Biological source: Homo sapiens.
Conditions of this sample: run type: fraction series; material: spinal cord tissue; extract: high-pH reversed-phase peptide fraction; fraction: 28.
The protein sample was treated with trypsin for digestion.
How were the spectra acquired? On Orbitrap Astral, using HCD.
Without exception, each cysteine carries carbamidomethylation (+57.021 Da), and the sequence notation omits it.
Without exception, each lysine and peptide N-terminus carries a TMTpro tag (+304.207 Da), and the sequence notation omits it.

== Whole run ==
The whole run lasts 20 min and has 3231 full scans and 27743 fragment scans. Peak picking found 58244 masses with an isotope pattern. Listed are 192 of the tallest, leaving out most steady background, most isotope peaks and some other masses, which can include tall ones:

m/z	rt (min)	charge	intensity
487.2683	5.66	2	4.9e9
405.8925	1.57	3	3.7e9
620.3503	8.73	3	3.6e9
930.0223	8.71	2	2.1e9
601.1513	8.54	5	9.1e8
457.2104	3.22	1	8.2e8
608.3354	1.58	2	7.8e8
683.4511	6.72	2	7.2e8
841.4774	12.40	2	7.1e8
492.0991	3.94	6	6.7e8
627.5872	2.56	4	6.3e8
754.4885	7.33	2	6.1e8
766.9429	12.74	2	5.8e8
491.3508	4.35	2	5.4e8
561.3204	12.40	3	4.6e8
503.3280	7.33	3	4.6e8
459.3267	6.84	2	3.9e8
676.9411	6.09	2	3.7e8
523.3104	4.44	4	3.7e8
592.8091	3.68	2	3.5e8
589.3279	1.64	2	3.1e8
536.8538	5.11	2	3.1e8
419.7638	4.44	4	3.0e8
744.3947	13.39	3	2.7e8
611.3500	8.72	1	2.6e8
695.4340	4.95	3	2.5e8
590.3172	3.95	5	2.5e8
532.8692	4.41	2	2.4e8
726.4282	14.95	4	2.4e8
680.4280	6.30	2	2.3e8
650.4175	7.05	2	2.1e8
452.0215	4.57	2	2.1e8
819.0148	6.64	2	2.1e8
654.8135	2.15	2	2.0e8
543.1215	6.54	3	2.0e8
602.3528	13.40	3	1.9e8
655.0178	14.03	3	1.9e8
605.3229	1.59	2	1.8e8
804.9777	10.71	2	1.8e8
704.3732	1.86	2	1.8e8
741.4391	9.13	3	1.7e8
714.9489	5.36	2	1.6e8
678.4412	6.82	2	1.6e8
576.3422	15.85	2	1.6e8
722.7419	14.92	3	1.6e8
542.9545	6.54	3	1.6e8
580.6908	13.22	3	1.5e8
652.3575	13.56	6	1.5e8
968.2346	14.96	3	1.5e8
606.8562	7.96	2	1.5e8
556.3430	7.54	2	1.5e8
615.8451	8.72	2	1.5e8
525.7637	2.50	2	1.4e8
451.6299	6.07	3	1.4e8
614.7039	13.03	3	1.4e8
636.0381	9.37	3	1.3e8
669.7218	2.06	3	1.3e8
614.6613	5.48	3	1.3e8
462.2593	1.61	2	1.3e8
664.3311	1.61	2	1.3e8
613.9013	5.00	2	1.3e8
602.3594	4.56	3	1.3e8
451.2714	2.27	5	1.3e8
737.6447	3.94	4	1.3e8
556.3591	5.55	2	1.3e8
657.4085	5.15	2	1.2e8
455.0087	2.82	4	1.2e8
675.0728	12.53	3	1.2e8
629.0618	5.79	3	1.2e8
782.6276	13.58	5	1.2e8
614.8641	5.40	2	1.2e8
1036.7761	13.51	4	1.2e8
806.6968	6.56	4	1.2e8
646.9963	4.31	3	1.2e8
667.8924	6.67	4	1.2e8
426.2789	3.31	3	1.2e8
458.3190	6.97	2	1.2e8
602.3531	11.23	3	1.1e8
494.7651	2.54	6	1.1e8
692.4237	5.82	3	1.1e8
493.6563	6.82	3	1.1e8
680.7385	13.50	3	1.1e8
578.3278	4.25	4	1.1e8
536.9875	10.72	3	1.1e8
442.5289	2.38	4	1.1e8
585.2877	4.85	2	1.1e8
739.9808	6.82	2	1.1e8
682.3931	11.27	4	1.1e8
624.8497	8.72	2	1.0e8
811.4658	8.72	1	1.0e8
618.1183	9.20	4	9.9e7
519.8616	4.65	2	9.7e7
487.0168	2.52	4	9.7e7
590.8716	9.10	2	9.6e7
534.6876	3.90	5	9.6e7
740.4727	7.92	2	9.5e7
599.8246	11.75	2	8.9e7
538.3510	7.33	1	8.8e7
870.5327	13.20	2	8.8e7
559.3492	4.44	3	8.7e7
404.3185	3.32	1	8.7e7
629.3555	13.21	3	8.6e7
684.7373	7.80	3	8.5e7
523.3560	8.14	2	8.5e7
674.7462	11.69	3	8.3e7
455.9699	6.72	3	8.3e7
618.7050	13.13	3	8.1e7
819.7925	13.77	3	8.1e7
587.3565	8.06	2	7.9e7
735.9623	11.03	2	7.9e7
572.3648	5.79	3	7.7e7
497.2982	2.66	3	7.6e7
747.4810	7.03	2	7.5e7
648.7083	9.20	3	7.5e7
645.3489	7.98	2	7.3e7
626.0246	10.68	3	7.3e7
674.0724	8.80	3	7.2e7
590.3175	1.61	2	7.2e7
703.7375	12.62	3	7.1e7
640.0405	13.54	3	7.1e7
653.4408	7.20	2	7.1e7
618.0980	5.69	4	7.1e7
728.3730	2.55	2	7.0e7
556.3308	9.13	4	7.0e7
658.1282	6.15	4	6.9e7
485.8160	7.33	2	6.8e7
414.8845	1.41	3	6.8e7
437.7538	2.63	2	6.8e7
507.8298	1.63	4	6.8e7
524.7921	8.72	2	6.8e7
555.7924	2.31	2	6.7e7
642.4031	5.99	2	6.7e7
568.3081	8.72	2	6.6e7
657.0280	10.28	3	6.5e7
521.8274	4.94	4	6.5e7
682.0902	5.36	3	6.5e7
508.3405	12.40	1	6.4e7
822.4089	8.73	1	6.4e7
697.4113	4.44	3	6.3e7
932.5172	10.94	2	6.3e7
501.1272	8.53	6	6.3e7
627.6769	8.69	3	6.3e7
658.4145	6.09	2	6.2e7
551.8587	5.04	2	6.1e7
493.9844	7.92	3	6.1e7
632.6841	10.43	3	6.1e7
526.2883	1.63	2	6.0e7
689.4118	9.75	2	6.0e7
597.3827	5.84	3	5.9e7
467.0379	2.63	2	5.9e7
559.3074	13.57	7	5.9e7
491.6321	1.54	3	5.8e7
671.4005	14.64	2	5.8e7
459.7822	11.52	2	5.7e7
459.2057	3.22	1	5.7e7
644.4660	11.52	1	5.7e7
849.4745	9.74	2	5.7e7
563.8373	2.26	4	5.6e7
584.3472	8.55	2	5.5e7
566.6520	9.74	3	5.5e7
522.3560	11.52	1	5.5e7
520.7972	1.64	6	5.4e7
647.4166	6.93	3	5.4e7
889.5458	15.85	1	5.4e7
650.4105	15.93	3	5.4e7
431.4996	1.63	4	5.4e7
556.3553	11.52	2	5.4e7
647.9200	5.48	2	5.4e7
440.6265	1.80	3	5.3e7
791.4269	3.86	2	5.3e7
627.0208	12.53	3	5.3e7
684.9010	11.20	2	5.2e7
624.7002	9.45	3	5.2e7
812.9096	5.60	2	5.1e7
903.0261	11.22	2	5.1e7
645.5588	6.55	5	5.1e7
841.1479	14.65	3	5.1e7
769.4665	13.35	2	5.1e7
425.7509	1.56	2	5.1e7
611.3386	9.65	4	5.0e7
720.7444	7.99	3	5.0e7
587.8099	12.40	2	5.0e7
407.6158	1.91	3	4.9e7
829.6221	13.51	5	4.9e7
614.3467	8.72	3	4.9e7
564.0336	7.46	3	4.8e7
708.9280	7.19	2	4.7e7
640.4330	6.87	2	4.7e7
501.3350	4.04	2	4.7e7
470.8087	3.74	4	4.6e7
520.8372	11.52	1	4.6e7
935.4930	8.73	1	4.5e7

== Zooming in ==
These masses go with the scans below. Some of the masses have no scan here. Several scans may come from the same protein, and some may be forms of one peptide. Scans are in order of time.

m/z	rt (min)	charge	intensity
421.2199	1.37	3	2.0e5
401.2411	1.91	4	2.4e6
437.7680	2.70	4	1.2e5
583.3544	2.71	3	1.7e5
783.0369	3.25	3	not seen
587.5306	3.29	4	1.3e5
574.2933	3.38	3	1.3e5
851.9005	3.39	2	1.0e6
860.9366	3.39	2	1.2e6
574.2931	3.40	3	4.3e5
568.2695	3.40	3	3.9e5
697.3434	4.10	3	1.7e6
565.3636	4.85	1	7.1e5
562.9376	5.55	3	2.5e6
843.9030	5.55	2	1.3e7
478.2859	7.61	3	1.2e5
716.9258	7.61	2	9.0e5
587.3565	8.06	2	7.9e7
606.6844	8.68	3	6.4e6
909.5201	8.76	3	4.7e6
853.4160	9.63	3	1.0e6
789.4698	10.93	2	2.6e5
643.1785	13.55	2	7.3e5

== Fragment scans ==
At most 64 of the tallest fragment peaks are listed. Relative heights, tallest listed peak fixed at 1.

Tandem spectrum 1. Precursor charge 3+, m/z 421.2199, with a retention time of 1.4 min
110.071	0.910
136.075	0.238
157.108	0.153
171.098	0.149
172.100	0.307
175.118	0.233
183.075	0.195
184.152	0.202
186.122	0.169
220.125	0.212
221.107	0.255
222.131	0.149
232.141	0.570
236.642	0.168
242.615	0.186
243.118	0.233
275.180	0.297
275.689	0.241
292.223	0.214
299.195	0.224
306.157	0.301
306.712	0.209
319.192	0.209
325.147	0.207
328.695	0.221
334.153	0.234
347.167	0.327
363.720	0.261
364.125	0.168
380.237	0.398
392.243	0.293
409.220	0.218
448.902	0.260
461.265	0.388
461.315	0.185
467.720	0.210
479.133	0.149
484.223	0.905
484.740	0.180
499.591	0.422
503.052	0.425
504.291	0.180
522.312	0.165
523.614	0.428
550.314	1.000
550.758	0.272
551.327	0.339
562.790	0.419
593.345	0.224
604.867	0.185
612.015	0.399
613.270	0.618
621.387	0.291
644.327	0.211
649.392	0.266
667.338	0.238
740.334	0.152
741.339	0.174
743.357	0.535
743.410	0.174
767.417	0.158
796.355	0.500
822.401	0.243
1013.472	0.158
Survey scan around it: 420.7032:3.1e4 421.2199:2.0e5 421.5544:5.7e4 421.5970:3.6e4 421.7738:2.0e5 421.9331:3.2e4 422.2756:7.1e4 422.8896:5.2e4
Candidates: {"SSAVEHDGR": "99%"}
From: Multiple PDZ domain protein (MPDZ, O75970)
Ion assignments: {"110.071": "imm H", "157.108": "y1-H2O", "175.118": "y1", "232.141": "y2", "242.615": "y4 2+", "347.167": "y3", "392.243": "b1", "461.265": "b2-H2O", "484.223": "y4", "522.312": "a3", "550.314": "b3", "613.270": "y5", "621.387": "a4", "649.392": "b4"}

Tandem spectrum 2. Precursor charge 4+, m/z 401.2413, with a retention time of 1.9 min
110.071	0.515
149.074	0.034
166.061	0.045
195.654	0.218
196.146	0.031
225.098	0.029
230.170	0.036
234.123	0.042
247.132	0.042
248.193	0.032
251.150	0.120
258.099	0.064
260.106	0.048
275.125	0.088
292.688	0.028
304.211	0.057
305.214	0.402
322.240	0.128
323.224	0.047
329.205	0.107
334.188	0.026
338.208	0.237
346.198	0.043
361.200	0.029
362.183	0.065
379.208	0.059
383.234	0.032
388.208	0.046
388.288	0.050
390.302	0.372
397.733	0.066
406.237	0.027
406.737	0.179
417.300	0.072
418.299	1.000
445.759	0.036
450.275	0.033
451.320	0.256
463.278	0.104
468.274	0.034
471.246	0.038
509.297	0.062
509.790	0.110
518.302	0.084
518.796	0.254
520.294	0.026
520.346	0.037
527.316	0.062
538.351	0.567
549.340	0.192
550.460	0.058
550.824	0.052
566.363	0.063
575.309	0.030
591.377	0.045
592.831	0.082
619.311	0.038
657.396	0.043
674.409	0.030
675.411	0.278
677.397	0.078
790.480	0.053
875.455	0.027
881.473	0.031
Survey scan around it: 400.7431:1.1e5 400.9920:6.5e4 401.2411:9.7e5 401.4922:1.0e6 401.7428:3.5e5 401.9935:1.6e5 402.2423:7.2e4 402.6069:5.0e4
Candidates: {"IMQLHHSK": "99%"}
From: Superoxide dismutase [Mn], mitochondrial (SOD2, P04179)
Ion assignments: {"110.071": "imm H", "225.098": "internal HS", "247.132": "internal HH-CO", "251.150": "internal LH", "260.106": "internal MQ", "275.125": "internal HH", "305.214": "tag ion", "329.205": "y3-H2O 2+", "338.208": "y3 2+", "379.208": "internal QLH", "388.208": "internal LHH", "390.302": "a1", "397.733": "y4-H2O 2+", "406.737": "y4 2+", "418.299": "b1", "451.320": "y1", "463.278": "y5 2+", "518.302": "y6-H2O 2+", "518.796": "y6-NH3 2+", "520.346": "y2-H2O", "527.316": "y6 2+", "538.351": "y2", "549.340": "b2", "592.831": "y7 2+", "657.396": "y3-H2O", "675.411": "y3", "677.397": "b3", "790.480": "b4"}

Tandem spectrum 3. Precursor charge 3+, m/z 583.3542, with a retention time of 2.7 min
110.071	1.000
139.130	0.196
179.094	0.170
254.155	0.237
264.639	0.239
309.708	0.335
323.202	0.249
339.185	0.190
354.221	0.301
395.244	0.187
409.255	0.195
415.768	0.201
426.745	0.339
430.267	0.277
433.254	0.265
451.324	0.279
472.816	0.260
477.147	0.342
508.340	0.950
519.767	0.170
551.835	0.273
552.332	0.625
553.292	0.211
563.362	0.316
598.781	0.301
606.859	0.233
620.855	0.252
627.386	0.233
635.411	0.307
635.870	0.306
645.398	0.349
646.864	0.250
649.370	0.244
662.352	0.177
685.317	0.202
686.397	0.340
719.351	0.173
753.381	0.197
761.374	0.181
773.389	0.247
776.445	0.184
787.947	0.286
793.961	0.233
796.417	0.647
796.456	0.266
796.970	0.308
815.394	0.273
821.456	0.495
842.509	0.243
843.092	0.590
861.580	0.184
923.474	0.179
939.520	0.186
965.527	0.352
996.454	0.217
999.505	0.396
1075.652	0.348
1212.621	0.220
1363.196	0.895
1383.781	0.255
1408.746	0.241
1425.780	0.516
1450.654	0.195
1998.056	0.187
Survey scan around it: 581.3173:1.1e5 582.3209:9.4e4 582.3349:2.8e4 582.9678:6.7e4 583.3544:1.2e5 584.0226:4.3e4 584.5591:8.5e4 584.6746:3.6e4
Candidates: {"RPSLTIMHGK": "99%"}
From: Syntaxin-binding protein 5-like (STXBP5L, Q9Y2K9)
Ion assignments: {"110.071": "imm H", "323.202": "b3 2+", "430.267": "b5 2+", "451.324": "y1", "508.340": "y2", "552.332": "b7 2+", "620.855": "b8 2+", "627.386": "b3-H2O", "635.870": "y9-NH3 2+", "645.398": "b3", "649.370": "b9 2+", "776.445": "y4", "842.509": "b5-NH3"}

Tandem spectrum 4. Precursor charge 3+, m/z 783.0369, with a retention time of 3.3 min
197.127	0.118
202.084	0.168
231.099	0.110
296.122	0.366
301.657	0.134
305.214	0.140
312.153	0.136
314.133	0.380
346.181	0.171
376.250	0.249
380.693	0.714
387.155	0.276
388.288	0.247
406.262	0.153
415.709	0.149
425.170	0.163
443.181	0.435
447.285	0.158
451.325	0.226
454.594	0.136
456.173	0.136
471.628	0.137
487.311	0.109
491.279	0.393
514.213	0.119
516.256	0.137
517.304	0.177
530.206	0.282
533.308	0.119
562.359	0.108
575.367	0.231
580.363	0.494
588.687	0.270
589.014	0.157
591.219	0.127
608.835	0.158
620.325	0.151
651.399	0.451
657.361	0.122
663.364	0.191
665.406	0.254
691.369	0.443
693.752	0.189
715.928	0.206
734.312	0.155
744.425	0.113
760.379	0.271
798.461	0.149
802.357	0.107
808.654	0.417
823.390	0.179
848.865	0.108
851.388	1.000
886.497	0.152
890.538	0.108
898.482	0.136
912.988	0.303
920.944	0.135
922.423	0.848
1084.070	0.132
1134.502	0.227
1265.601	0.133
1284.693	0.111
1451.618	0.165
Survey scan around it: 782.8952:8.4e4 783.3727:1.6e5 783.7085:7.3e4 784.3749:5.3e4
Candidates: {"ADEACAPDTESNMAEK": "99%"}
From: Diacylglycerol kinase gamma (DGKG, P49619)
Ion assignments: {"296.122": "internal PDT-H2O", "305.214": "tag ion", "314.133": "internal PDT", "376.250": "b1", "451.325": "y1", "491.279": "b2", "530.206": "internal PDTES", "562.359": "y2-H2O", "580.363": "y2", "620.325": "b3", "651.399": "y3", "663.364": "a4", "691.369": "b4", "823.390": "a5", "851.388": "b5", "922.423": "b6", "1134.502": "b8", "1451.618": "b11"}

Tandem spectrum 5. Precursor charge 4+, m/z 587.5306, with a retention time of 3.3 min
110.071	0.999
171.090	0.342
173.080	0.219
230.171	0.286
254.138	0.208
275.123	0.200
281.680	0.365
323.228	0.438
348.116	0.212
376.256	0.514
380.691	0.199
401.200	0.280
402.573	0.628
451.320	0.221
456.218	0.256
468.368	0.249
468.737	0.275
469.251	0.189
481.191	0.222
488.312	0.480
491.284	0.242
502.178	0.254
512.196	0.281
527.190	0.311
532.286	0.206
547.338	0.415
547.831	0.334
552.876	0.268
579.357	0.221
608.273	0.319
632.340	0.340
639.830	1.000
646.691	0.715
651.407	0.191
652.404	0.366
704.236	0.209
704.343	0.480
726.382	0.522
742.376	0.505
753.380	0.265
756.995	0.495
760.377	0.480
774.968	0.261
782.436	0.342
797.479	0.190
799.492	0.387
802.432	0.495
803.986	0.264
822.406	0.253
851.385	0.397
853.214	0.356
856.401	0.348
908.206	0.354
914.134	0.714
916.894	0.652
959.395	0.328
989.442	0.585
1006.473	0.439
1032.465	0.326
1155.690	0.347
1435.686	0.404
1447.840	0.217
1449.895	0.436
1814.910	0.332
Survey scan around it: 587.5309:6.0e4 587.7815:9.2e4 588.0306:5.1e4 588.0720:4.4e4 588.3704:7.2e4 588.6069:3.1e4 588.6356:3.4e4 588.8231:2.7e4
The same neutral mass as scan 4, in a different charge state and at about the same time. The peaks in common include that scan's b1, b2, b5, y1 and y3.
Candidates: {"ADEACAPDTESNMAEK": "90%"}
From: Diacylglycerol kinase gamma (DGKG, P49619)
Ion assignments: {"281.680": "y2-H2O 2+", "376.256": "b1", "451.320": "y1", "491.284": "b2", "651.407": "y3", "704.343": "y10-H2O 2+", "782.436": "y4", "851.385": "b5"}

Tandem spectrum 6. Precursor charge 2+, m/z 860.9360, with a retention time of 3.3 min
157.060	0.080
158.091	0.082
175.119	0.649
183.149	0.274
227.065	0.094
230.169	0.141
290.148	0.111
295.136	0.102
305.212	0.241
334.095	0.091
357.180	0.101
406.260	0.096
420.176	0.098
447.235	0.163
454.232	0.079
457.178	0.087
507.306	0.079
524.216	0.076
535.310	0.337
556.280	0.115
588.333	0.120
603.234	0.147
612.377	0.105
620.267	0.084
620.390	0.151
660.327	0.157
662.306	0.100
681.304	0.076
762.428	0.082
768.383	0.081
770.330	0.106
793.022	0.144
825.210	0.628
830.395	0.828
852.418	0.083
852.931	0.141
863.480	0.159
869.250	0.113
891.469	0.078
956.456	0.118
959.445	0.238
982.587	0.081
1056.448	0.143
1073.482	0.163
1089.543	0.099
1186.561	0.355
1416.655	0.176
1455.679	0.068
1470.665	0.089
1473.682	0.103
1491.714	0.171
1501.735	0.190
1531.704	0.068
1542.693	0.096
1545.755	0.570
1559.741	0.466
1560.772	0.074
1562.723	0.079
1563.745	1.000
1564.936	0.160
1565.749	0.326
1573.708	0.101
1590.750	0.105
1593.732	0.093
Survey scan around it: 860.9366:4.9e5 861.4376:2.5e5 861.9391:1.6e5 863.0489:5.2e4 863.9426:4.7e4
Candidates: {"TELNEPLSNEDR": "99%"}
From: 14-3-3 protein eta (YWHAH, Q04917)
Ion assignments: {"158.091": "y1-NH3", "175.119": "y1", "290.148": "y2", "305.212": "tag ion", "406.260": "b1", "507.306": "a2", "535.310": "b2", "603.234": "y5-NH3", "620.267": "y5", "620.390": "a3", "762.428": "b4", "830.395": "y7", "852.418": "precursor-NH3 2+", "863.480": "a5", "891.469": "b5", "959.445": "y8", "1056.448": "y9-NH3", "1073.482": "y9", "1186.561": "y10"}

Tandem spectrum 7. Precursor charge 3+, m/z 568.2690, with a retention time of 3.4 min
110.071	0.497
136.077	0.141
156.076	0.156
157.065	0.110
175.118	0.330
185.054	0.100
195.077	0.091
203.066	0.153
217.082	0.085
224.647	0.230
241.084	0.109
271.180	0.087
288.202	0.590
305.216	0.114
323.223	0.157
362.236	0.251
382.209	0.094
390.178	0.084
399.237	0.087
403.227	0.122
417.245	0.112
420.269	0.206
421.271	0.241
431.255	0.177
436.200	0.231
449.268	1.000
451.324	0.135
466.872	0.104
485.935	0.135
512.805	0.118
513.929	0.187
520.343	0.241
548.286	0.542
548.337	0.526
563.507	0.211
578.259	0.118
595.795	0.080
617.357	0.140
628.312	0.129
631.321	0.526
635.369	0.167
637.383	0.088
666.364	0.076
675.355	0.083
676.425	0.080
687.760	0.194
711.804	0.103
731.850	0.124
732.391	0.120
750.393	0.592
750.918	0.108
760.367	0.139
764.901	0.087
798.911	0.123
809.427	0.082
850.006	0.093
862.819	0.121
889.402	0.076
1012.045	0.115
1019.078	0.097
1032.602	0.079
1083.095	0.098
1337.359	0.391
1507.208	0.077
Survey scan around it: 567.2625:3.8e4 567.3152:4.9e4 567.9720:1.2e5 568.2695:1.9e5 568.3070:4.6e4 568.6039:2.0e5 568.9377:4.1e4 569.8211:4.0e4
Candidates: {"GSVSDEEM(ox)MELR": "99%"}
From: Plastin-2 (LCP1, P13796)
Ion assignments: {"175.118": "y1", "185.054": "internal SD-H2O", "203.066": "internal SD", "288.202": "y2", "305.216": "tag ion", "362.236": "b1", "399.237": "y3-H2O", "417.245": "y3", "421.271": "a2", "431.255": "b2-H2O", "449.268": "b2", "520.343": "a3", "548.286": "y4", "548.337": "b3", "617.357": "b4-H2O", "631.321": "y5-CH4SO", "635.369": "b4", "732.391": "b5-H2O", "750.393": "b5", "760.367": "y6-CH4SO", "889.402": "y7-CH4SO"}

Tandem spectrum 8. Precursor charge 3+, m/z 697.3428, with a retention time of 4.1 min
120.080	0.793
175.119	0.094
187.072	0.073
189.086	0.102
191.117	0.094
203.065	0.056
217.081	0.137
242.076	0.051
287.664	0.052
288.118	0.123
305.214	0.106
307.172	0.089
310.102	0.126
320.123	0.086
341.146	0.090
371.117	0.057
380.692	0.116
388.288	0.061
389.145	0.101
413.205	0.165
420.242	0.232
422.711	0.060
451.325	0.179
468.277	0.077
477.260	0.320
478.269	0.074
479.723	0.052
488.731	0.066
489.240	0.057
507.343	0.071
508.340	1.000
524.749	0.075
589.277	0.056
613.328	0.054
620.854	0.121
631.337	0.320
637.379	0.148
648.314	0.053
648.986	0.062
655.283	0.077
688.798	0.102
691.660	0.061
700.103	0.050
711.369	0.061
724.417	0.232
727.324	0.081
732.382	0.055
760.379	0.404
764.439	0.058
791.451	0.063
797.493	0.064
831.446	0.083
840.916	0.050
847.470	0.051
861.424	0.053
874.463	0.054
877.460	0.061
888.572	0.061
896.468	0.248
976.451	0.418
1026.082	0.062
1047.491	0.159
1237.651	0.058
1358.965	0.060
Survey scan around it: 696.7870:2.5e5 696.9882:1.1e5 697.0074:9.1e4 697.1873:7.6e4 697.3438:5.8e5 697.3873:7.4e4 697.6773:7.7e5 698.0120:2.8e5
Candidates: {"DGPGETDAFGN(deam)SEGK": "95%"}
From: Glutaminase kidney isoform, mitochondrial (GLS, O94925)
Ion assignments: {"120.080": "imm F", "187.072": "internal GE", "189.086": "internal TD-CO", "203.065": "internal N(deam)S", "217.081": "internal TD", "288.118": "internal GET", "305.214": "tag ion", "320.123": "internal FGN(deam)", "341.146": "internal GPGE", "420.242": "b1", "451.325": "y1", "477.260": "b2", "508.340": "y2", "613.328": "b4-H2O", "631.337": "b4", "637.379": "y3", "691.660": "precursor-NH3 3+", "724.417": "y4", "732.382": "a5", "760.379": "b5", "861.424": "b6", "896.468": "y6", "976.451": "b7", "1047.491": "b8"}

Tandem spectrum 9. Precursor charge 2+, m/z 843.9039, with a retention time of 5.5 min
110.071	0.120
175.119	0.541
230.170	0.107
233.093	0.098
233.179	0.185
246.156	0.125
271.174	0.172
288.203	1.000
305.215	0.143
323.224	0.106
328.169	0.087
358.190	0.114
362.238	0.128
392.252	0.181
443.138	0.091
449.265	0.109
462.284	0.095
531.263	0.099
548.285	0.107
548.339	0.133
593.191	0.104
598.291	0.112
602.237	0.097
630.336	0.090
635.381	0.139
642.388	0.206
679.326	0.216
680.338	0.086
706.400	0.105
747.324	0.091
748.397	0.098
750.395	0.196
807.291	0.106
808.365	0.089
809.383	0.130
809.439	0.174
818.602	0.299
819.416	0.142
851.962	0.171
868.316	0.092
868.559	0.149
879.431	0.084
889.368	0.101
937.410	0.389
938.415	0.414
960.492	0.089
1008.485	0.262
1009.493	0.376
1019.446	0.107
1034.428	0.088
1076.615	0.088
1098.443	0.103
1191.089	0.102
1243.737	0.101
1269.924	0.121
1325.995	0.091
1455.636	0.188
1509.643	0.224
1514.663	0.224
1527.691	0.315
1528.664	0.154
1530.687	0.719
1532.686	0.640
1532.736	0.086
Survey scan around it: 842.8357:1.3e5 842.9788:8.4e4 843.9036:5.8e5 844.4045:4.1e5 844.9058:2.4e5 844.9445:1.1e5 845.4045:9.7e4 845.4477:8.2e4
Against scan 7, this peptide measures about 15.99 Da lighter. Shared peaks include that scan's b1, b2, b3, b5, y1, y2 and y4.
Candidates: {"GSVSDEEMMELR": "99%"}
From: Plastin-2 (LCP1, P13796)
Ion assignments: {"175.119": "y1", "271.174": "y2-NH3", "288.203": "y2", "305.215": "tag ion", "362.238": "b1", "449.265": "b2", "531.263": "y4-NH3", "548.285": "y4", "548.339": "b3", "679.326": "y5", "750.395": "b5", "808.365": "y6", "879.431": "b6", "937.410": "y7", "938.415": "y7 iso1", "1008.485": "b7", "1034.428": "y8-H2O"}

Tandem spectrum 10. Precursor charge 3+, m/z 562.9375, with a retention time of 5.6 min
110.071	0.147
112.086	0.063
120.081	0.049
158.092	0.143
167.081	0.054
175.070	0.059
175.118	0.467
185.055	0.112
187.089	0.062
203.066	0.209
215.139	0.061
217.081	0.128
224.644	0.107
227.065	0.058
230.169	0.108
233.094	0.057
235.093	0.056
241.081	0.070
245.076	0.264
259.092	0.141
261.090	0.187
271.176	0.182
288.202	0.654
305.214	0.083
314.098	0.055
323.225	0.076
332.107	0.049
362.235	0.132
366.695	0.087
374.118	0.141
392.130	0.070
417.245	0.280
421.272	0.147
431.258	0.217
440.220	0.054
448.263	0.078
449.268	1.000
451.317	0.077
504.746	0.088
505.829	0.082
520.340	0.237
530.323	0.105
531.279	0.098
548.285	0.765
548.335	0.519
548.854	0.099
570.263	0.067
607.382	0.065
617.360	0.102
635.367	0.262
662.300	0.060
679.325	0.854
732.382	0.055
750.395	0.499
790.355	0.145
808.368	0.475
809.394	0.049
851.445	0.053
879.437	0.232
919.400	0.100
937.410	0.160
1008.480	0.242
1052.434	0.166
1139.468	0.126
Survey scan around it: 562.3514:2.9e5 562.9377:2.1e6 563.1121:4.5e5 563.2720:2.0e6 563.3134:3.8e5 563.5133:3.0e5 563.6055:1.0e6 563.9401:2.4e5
Same neutral mass as scan 9, at another charge and at about the same time. Recurring here: that scan's b6, b7, y1, y2, y4, y5, y6 and y7.
Candidates: {"GSVSDEEMMELR": "99%"}
From: Plastin-2 (LCP1, P13796)
Ion assignments: {"112.086": "imm R-NH3", "158.092": "y1-NH3", "175.070": "internal SD-CO", "175.118": "y1", "185.055": "internal SD-H2O", "203.066": "internal SD", "217.081": "internal DE-CO", "227.065": "internal DE-H2O", "233.094": "internal EM-CO", "241.081": "internal EE-H2O", "245.076": "internal DE", "259.092": "internal EE", "261.090": "internal EM", "271.176": "y2-NH3", "288.202": "y2", "305.214": "tag ion", "314.098": "internal SDE-H2O", "332.107": "internal SDE", "362.235": "b1", "374.118": "internal DEE", "392.130": "internal EMM", "417.245": "y3", "421.272": "a2", "431.258": "b2-H2O", "449.268": "b2", "520.340": "a3", "530.323": "b3-H2O", "548.285": "y4", "548.335": "b3", "617.360": "b4-H2O", "635.367": "b4", "662.300": "y5-NH3", "679.325": "y5", "732.382": "b5-H2O", "750.395": "b5", "790.355": "y6-H2O", "808.368": "y6", "851.445": "a6", "879.437": "b6", "919.400": "y7-H2O", "937.410": "y7", "1008.480": "b7", "1052.434": "y8", "1139.468": "y9"}

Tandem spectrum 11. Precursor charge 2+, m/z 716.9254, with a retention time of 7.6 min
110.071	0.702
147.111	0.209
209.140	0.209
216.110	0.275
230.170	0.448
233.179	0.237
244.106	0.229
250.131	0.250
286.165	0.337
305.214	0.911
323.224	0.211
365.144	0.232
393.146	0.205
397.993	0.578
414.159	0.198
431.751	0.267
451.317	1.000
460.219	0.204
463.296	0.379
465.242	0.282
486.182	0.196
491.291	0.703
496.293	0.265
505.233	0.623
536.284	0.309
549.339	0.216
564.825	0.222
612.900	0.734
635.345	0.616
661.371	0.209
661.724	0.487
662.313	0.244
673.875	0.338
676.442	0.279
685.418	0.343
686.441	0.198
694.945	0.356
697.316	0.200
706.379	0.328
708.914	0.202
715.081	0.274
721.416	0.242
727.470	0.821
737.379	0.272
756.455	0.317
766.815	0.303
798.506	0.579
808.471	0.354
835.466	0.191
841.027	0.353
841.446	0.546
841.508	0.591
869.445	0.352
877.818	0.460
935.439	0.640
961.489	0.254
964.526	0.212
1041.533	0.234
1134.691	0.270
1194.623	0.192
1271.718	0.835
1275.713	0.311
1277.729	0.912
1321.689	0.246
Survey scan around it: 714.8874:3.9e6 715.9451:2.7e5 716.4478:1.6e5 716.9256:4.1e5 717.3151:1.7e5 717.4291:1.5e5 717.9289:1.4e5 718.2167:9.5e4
Candidates: {"CAVLSFK": "90%"}
From: Protein polybromo-1 (PBRM1, Q86U86)
Ion assignments: {"305.214": "tag ion", "451.317": "y1", "465.242": "b1", "536.284": "b2", "635.345": "b3", "685.418": "y3", "798.506": "y4", "835.466": "b5", "964.526": "b6-H2O"}

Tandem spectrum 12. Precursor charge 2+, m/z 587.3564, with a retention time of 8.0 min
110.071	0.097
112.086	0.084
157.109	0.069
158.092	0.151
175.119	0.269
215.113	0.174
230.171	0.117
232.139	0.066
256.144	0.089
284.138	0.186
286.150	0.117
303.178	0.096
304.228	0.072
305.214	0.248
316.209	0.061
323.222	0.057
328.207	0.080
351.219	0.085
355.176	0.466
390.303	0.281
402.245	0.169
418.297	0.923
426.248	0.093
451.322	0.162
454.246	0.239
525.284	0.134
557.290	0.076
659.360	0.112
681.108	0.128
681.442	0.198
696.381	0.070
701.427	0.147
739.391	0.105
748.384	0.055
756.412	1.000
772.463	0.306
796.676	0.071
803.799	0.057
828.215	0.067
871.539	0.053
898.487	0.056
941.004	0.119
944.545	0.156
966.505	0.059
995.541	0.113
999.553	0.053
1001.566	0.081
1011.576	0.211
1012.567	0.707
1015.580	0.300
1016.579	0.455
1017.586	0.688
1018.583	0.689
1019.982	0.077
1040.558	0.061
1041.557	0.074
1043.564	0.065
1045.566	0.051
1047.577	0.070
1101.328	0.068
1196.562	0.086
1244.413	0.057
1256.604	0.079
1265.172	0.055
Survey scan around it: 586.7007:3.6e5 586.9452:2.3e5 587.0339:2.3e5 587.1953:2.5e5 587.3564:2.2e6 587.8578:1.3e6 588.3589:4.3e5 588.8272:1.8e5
Candidates: {"LPWAVAGR": "99%"}
From: Saccharopine dehydrogenase-like oxidoreductase (SCCPDH, Q8NBX0)
Ion assignments: {"112.086": "imm R-NH3", "157.109": "y1-H2O", "158.092": "y1-NH3", "175.119": "y1", "215.113": "y2-NH3", "232.139": "y2", "286.150": "y3-NH3", "303.178": "y3", "305.214": "tag ion", "355.176": "internal PWA", "390.303": "a1", "402.245": "y4", "418.297": "b1", "454.246": "internal PWAV", "525.284": "internal PWAVA", "659.360": "y6", "701.427": "b3", "739.391": "y7-NH3", "756.412": "y7", "772.463": "b4", "871.539": "b5"}

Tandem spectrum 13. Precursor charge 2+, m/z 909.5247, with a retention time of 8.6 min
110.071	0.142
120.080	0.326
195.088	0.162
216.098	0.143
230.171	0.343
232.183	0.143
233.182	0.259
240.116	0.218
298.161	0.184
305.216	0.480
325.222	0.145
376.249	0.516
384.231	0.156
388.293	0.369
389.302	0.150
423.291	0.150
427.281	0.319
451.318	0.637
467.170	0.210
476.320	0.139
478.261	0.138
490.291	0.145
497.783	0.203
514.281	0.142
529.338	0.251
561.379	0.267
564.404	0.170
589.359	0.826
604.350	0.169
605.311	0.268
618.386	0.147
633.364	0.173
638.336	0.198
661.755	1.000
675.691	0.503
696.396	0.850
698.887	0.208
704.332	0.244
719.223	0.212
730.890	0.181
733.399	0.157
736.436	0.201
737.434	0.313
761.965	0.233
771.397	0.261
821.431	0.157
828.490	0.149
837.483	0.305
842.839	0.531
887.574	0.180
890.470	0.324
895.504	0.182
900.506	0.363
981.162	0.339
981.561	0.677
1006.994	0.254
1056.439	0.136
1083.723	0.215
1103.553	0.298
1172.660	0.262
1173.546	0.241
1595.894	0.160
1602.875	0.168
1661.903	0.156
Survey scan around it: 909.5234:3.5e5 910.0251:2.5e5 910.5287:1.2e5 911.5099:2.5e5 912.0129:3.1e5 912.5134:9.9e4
Candidates: {"AGGVFTPGAAFSK": "99%"}
From: Saccharopine dehydrogenase-like oxidoreductase (SCCPDH, Q8NBX0)
Ion assignments: {"120.080": "imm F", "376.249": "b1", "451.318": "y1", "490.291": "b3", "589.359": "b4", "736.436": "b5", "837.483": "b6", "900.506": "precursor-H2O 2+", "981.561": "y7"}

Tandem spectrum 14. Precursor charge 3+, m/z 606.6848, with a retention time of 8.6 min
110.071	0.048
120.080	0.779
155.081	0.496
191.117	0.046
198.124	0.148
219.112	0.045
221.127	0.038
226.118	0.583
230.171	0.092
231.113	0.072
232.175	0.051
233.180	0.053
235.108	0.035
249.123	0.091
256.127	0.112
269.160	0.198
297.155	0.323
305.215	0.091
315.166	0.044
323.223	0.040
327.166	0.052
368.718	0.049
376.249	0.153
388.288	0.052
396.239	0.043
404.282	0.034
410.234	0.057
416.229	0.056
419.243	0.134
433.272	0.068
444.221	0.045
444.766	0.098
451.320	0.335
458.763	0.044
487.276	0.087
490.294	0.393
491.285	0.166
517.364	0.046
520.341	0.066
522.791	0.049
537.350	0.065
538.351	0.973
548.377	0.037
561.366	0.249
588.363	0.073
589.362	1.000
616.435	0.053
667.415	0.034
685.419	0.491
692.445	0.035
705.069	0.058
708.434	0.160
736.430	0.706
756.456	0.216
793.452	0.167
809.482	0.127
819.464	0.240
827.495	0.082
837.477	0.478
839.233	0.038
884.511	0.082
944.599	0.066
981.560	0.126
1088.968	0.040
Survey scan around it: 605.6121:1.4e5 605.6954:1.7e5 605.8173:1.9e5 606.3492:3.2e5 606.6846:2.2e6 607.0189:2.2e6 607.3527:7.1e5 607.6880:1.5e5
Same neutral mass as scan 13, in a different charge state and at about the same time. The peaks in common include that scan's b1, b3, b4, b5, b6, y1 and y7.
Candidates: {"AGGVFTPGAAFSK": "99%"}
From: Saccharopine dehydrogenase-like oxidoreductase (SCCPDH, Q8NBX0)
Ion assignments: {"120.080": "imm F", "155.081": "internal PG", "191.117": "internal AF-CO", "219.112": "internal AF", "221.127": "internal FT-CO", "226.118": "internal PGA", "231.113": "internal FT-H2O", "235.108": "internal FS", "249.123": "internal FT", "256.127": "internal TPG", "297.155": "internal PGAA", "305.215": "tag ion", "327.166": "internal TPGA", "376.249": "b1", "433.272": "b2", "444.221": "internal PGAAF", "451.320": "y1", "490.294": "b3", "491.285": "y7 2+", "520.341": "y2-H2O", "538.351": "y2", "561.366": "a4", "589.362": "b4", "685.419": "y3", "708.434": "a5", "736.430": "b5", "756.456": "y4", "809.482": "y5-H2O", "819.464": "b6-H2O", "827.495": "y5", "837.477": "b6", "884.511": "y6", "981.560": "y7"}

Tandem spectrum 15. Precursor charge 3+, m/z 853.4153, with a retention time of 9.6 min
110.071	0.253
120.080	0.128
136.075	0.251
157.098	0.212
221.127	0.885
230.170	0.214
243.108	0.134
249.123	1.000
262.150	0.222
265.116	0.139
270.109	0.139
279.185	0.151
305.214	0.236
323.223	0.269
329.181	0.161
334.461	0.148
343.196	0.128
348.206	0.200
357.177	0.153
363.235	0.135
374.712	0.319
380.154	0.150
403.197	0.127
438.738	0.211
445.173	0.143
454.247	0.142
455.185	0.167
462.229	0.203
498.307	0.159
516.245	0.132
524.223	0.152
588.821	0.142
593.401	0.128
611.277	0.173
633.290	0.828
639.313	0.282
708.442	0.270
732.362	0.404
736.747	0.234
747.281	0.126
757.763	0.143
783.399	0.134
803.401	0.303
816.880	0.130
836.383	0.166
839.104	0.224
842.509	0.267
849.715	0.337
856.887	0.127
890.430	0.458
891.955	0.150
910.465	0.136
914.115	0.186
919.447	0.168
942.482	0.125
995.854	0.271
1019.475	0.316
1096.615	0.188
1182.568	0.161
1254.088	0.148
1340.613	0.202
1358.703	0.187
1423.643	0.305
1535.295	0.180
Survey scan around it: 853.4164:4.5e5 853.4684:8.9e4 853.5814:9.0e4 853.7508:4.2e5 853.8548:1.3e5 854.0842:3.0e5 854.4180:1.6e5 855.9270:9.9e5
Candidates: not identified

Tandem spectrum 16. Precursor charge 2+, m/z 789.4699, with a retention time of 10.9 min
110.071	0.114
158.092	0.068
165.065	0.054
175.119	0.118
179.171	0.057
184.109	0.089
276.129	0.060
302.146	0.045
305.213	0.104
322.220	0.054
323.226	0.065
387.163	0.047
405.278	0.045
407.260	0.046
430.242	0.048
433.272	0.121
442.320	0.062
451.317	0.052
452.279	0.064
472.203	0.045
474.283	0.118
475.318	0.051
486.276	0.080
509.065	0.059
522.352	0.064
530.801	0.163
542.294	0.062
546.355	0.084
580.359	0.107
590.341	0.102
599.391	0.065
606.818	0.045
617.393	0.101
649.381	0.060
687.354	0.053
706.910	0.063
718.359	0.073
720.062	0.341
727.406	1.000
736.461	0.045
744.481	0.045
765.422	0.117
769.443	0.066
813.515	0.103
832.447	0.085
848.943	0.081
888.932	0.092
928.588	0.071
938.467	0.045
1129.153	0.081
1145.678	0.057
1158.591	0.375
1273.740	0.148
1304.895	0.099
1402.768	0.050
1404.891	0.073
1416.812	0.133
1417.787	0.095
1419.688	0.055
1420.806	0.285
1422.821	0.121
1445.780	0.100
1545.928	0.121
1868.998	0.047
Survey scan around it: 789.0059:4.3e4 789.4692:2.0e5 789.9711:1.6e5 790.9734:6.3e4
Candidates: {"QLAPVLGYLGSR": "90%"}
From: Superoxide dismutase [Mn], mitochondrial (SOD2, P04179)
Ion assignments: {"158.092": "y1-NH3", "175.119": "y1", "302.146": "y3-NH3", "305.213": "tag ion", "405.278": "a1", "433.272": "b1", "546.355": "b2", "617.393": "b3", "765.422": "y7", "813.515": "b5", "1145.678": "y11"}

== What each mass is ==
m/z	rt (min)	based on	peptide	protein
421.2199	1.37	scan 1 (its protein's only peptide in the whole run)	SSAVEHDGR	MPDZ (rests on one peptide)
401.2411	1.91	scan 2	IMQLHHSK	SOD2
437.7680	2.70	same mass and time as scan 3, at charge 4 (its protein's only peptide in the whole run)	RPSLTIMHGK	STXBP5L (rests on one peptide)
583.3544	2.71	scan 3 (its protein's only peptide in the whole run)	RPSLTIMHGK	STXBP5L (rests on one peptide)
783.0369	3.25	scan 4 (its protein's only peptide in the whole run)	ADEACAPDTESNMAEK	DGKG (rests on one peptide)
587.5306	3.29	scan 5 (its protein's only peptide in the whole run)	ADEACAPDTESNMAEK	DGKG (rests on one peptide)
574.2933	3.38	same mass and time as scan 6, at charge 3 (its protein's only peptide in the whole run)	TELNEPLSNEDR	YWHAH (rests on one peptide)
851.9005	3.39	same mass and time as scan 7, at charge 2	GSVSDEEM(ox)MELR	LCP1
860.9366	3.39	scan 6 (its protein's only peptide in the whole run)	TELNEPLSNEDR	YWHAH (rests on one peptide)
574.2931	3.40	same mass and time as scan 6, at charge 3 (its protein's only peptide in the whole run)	TELNEPLSNEDR	YWHAH (rests on one peptide)
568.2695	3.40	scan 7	GSVSDEEM(ox)MELR	LCP1
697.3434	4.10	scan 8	DGPGETDAFGN(deam)SEGK	GLS
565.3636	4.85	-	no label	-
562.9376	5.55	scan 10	GSVSDEEMMELR	LCP1
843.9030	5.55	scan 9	GSVSDEEMMELR	LCP1
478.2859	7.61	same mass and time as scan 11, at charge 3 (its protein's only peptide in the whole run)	CAVLSFK	PBRM1 (rests on one peptide)
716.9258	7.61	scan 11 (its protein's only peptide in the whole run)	CAVLSFK	PBRM1 (rests on one peptide)
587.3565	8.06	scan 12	LPWAVAGR	SCCPDH
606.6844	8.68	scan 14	AGGVFTPGAAFSK	SCCPDH
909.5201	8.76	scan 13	AGGVFTPGAAFSK	SCCPDH
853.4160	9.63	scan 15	no label	-
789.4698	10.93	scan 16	QLAPVLGYLGSR	SOD2
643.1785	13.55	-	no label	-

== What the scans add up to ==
- Scans 2 and 16: 2 peptides of Superoxide dismutase [Mn], mitochondrial (SOD2, P04179). These scans cover residues 12-23 and 46-53 of its 222 residues.
- Scans 12, 13 and 14: 2 peptides of Saccharopine dehydrogenase-like oxidoreductase (SCCPDH, Q8NBX0). These scans cover residues 40-47 and 395-407 of its 429 residues.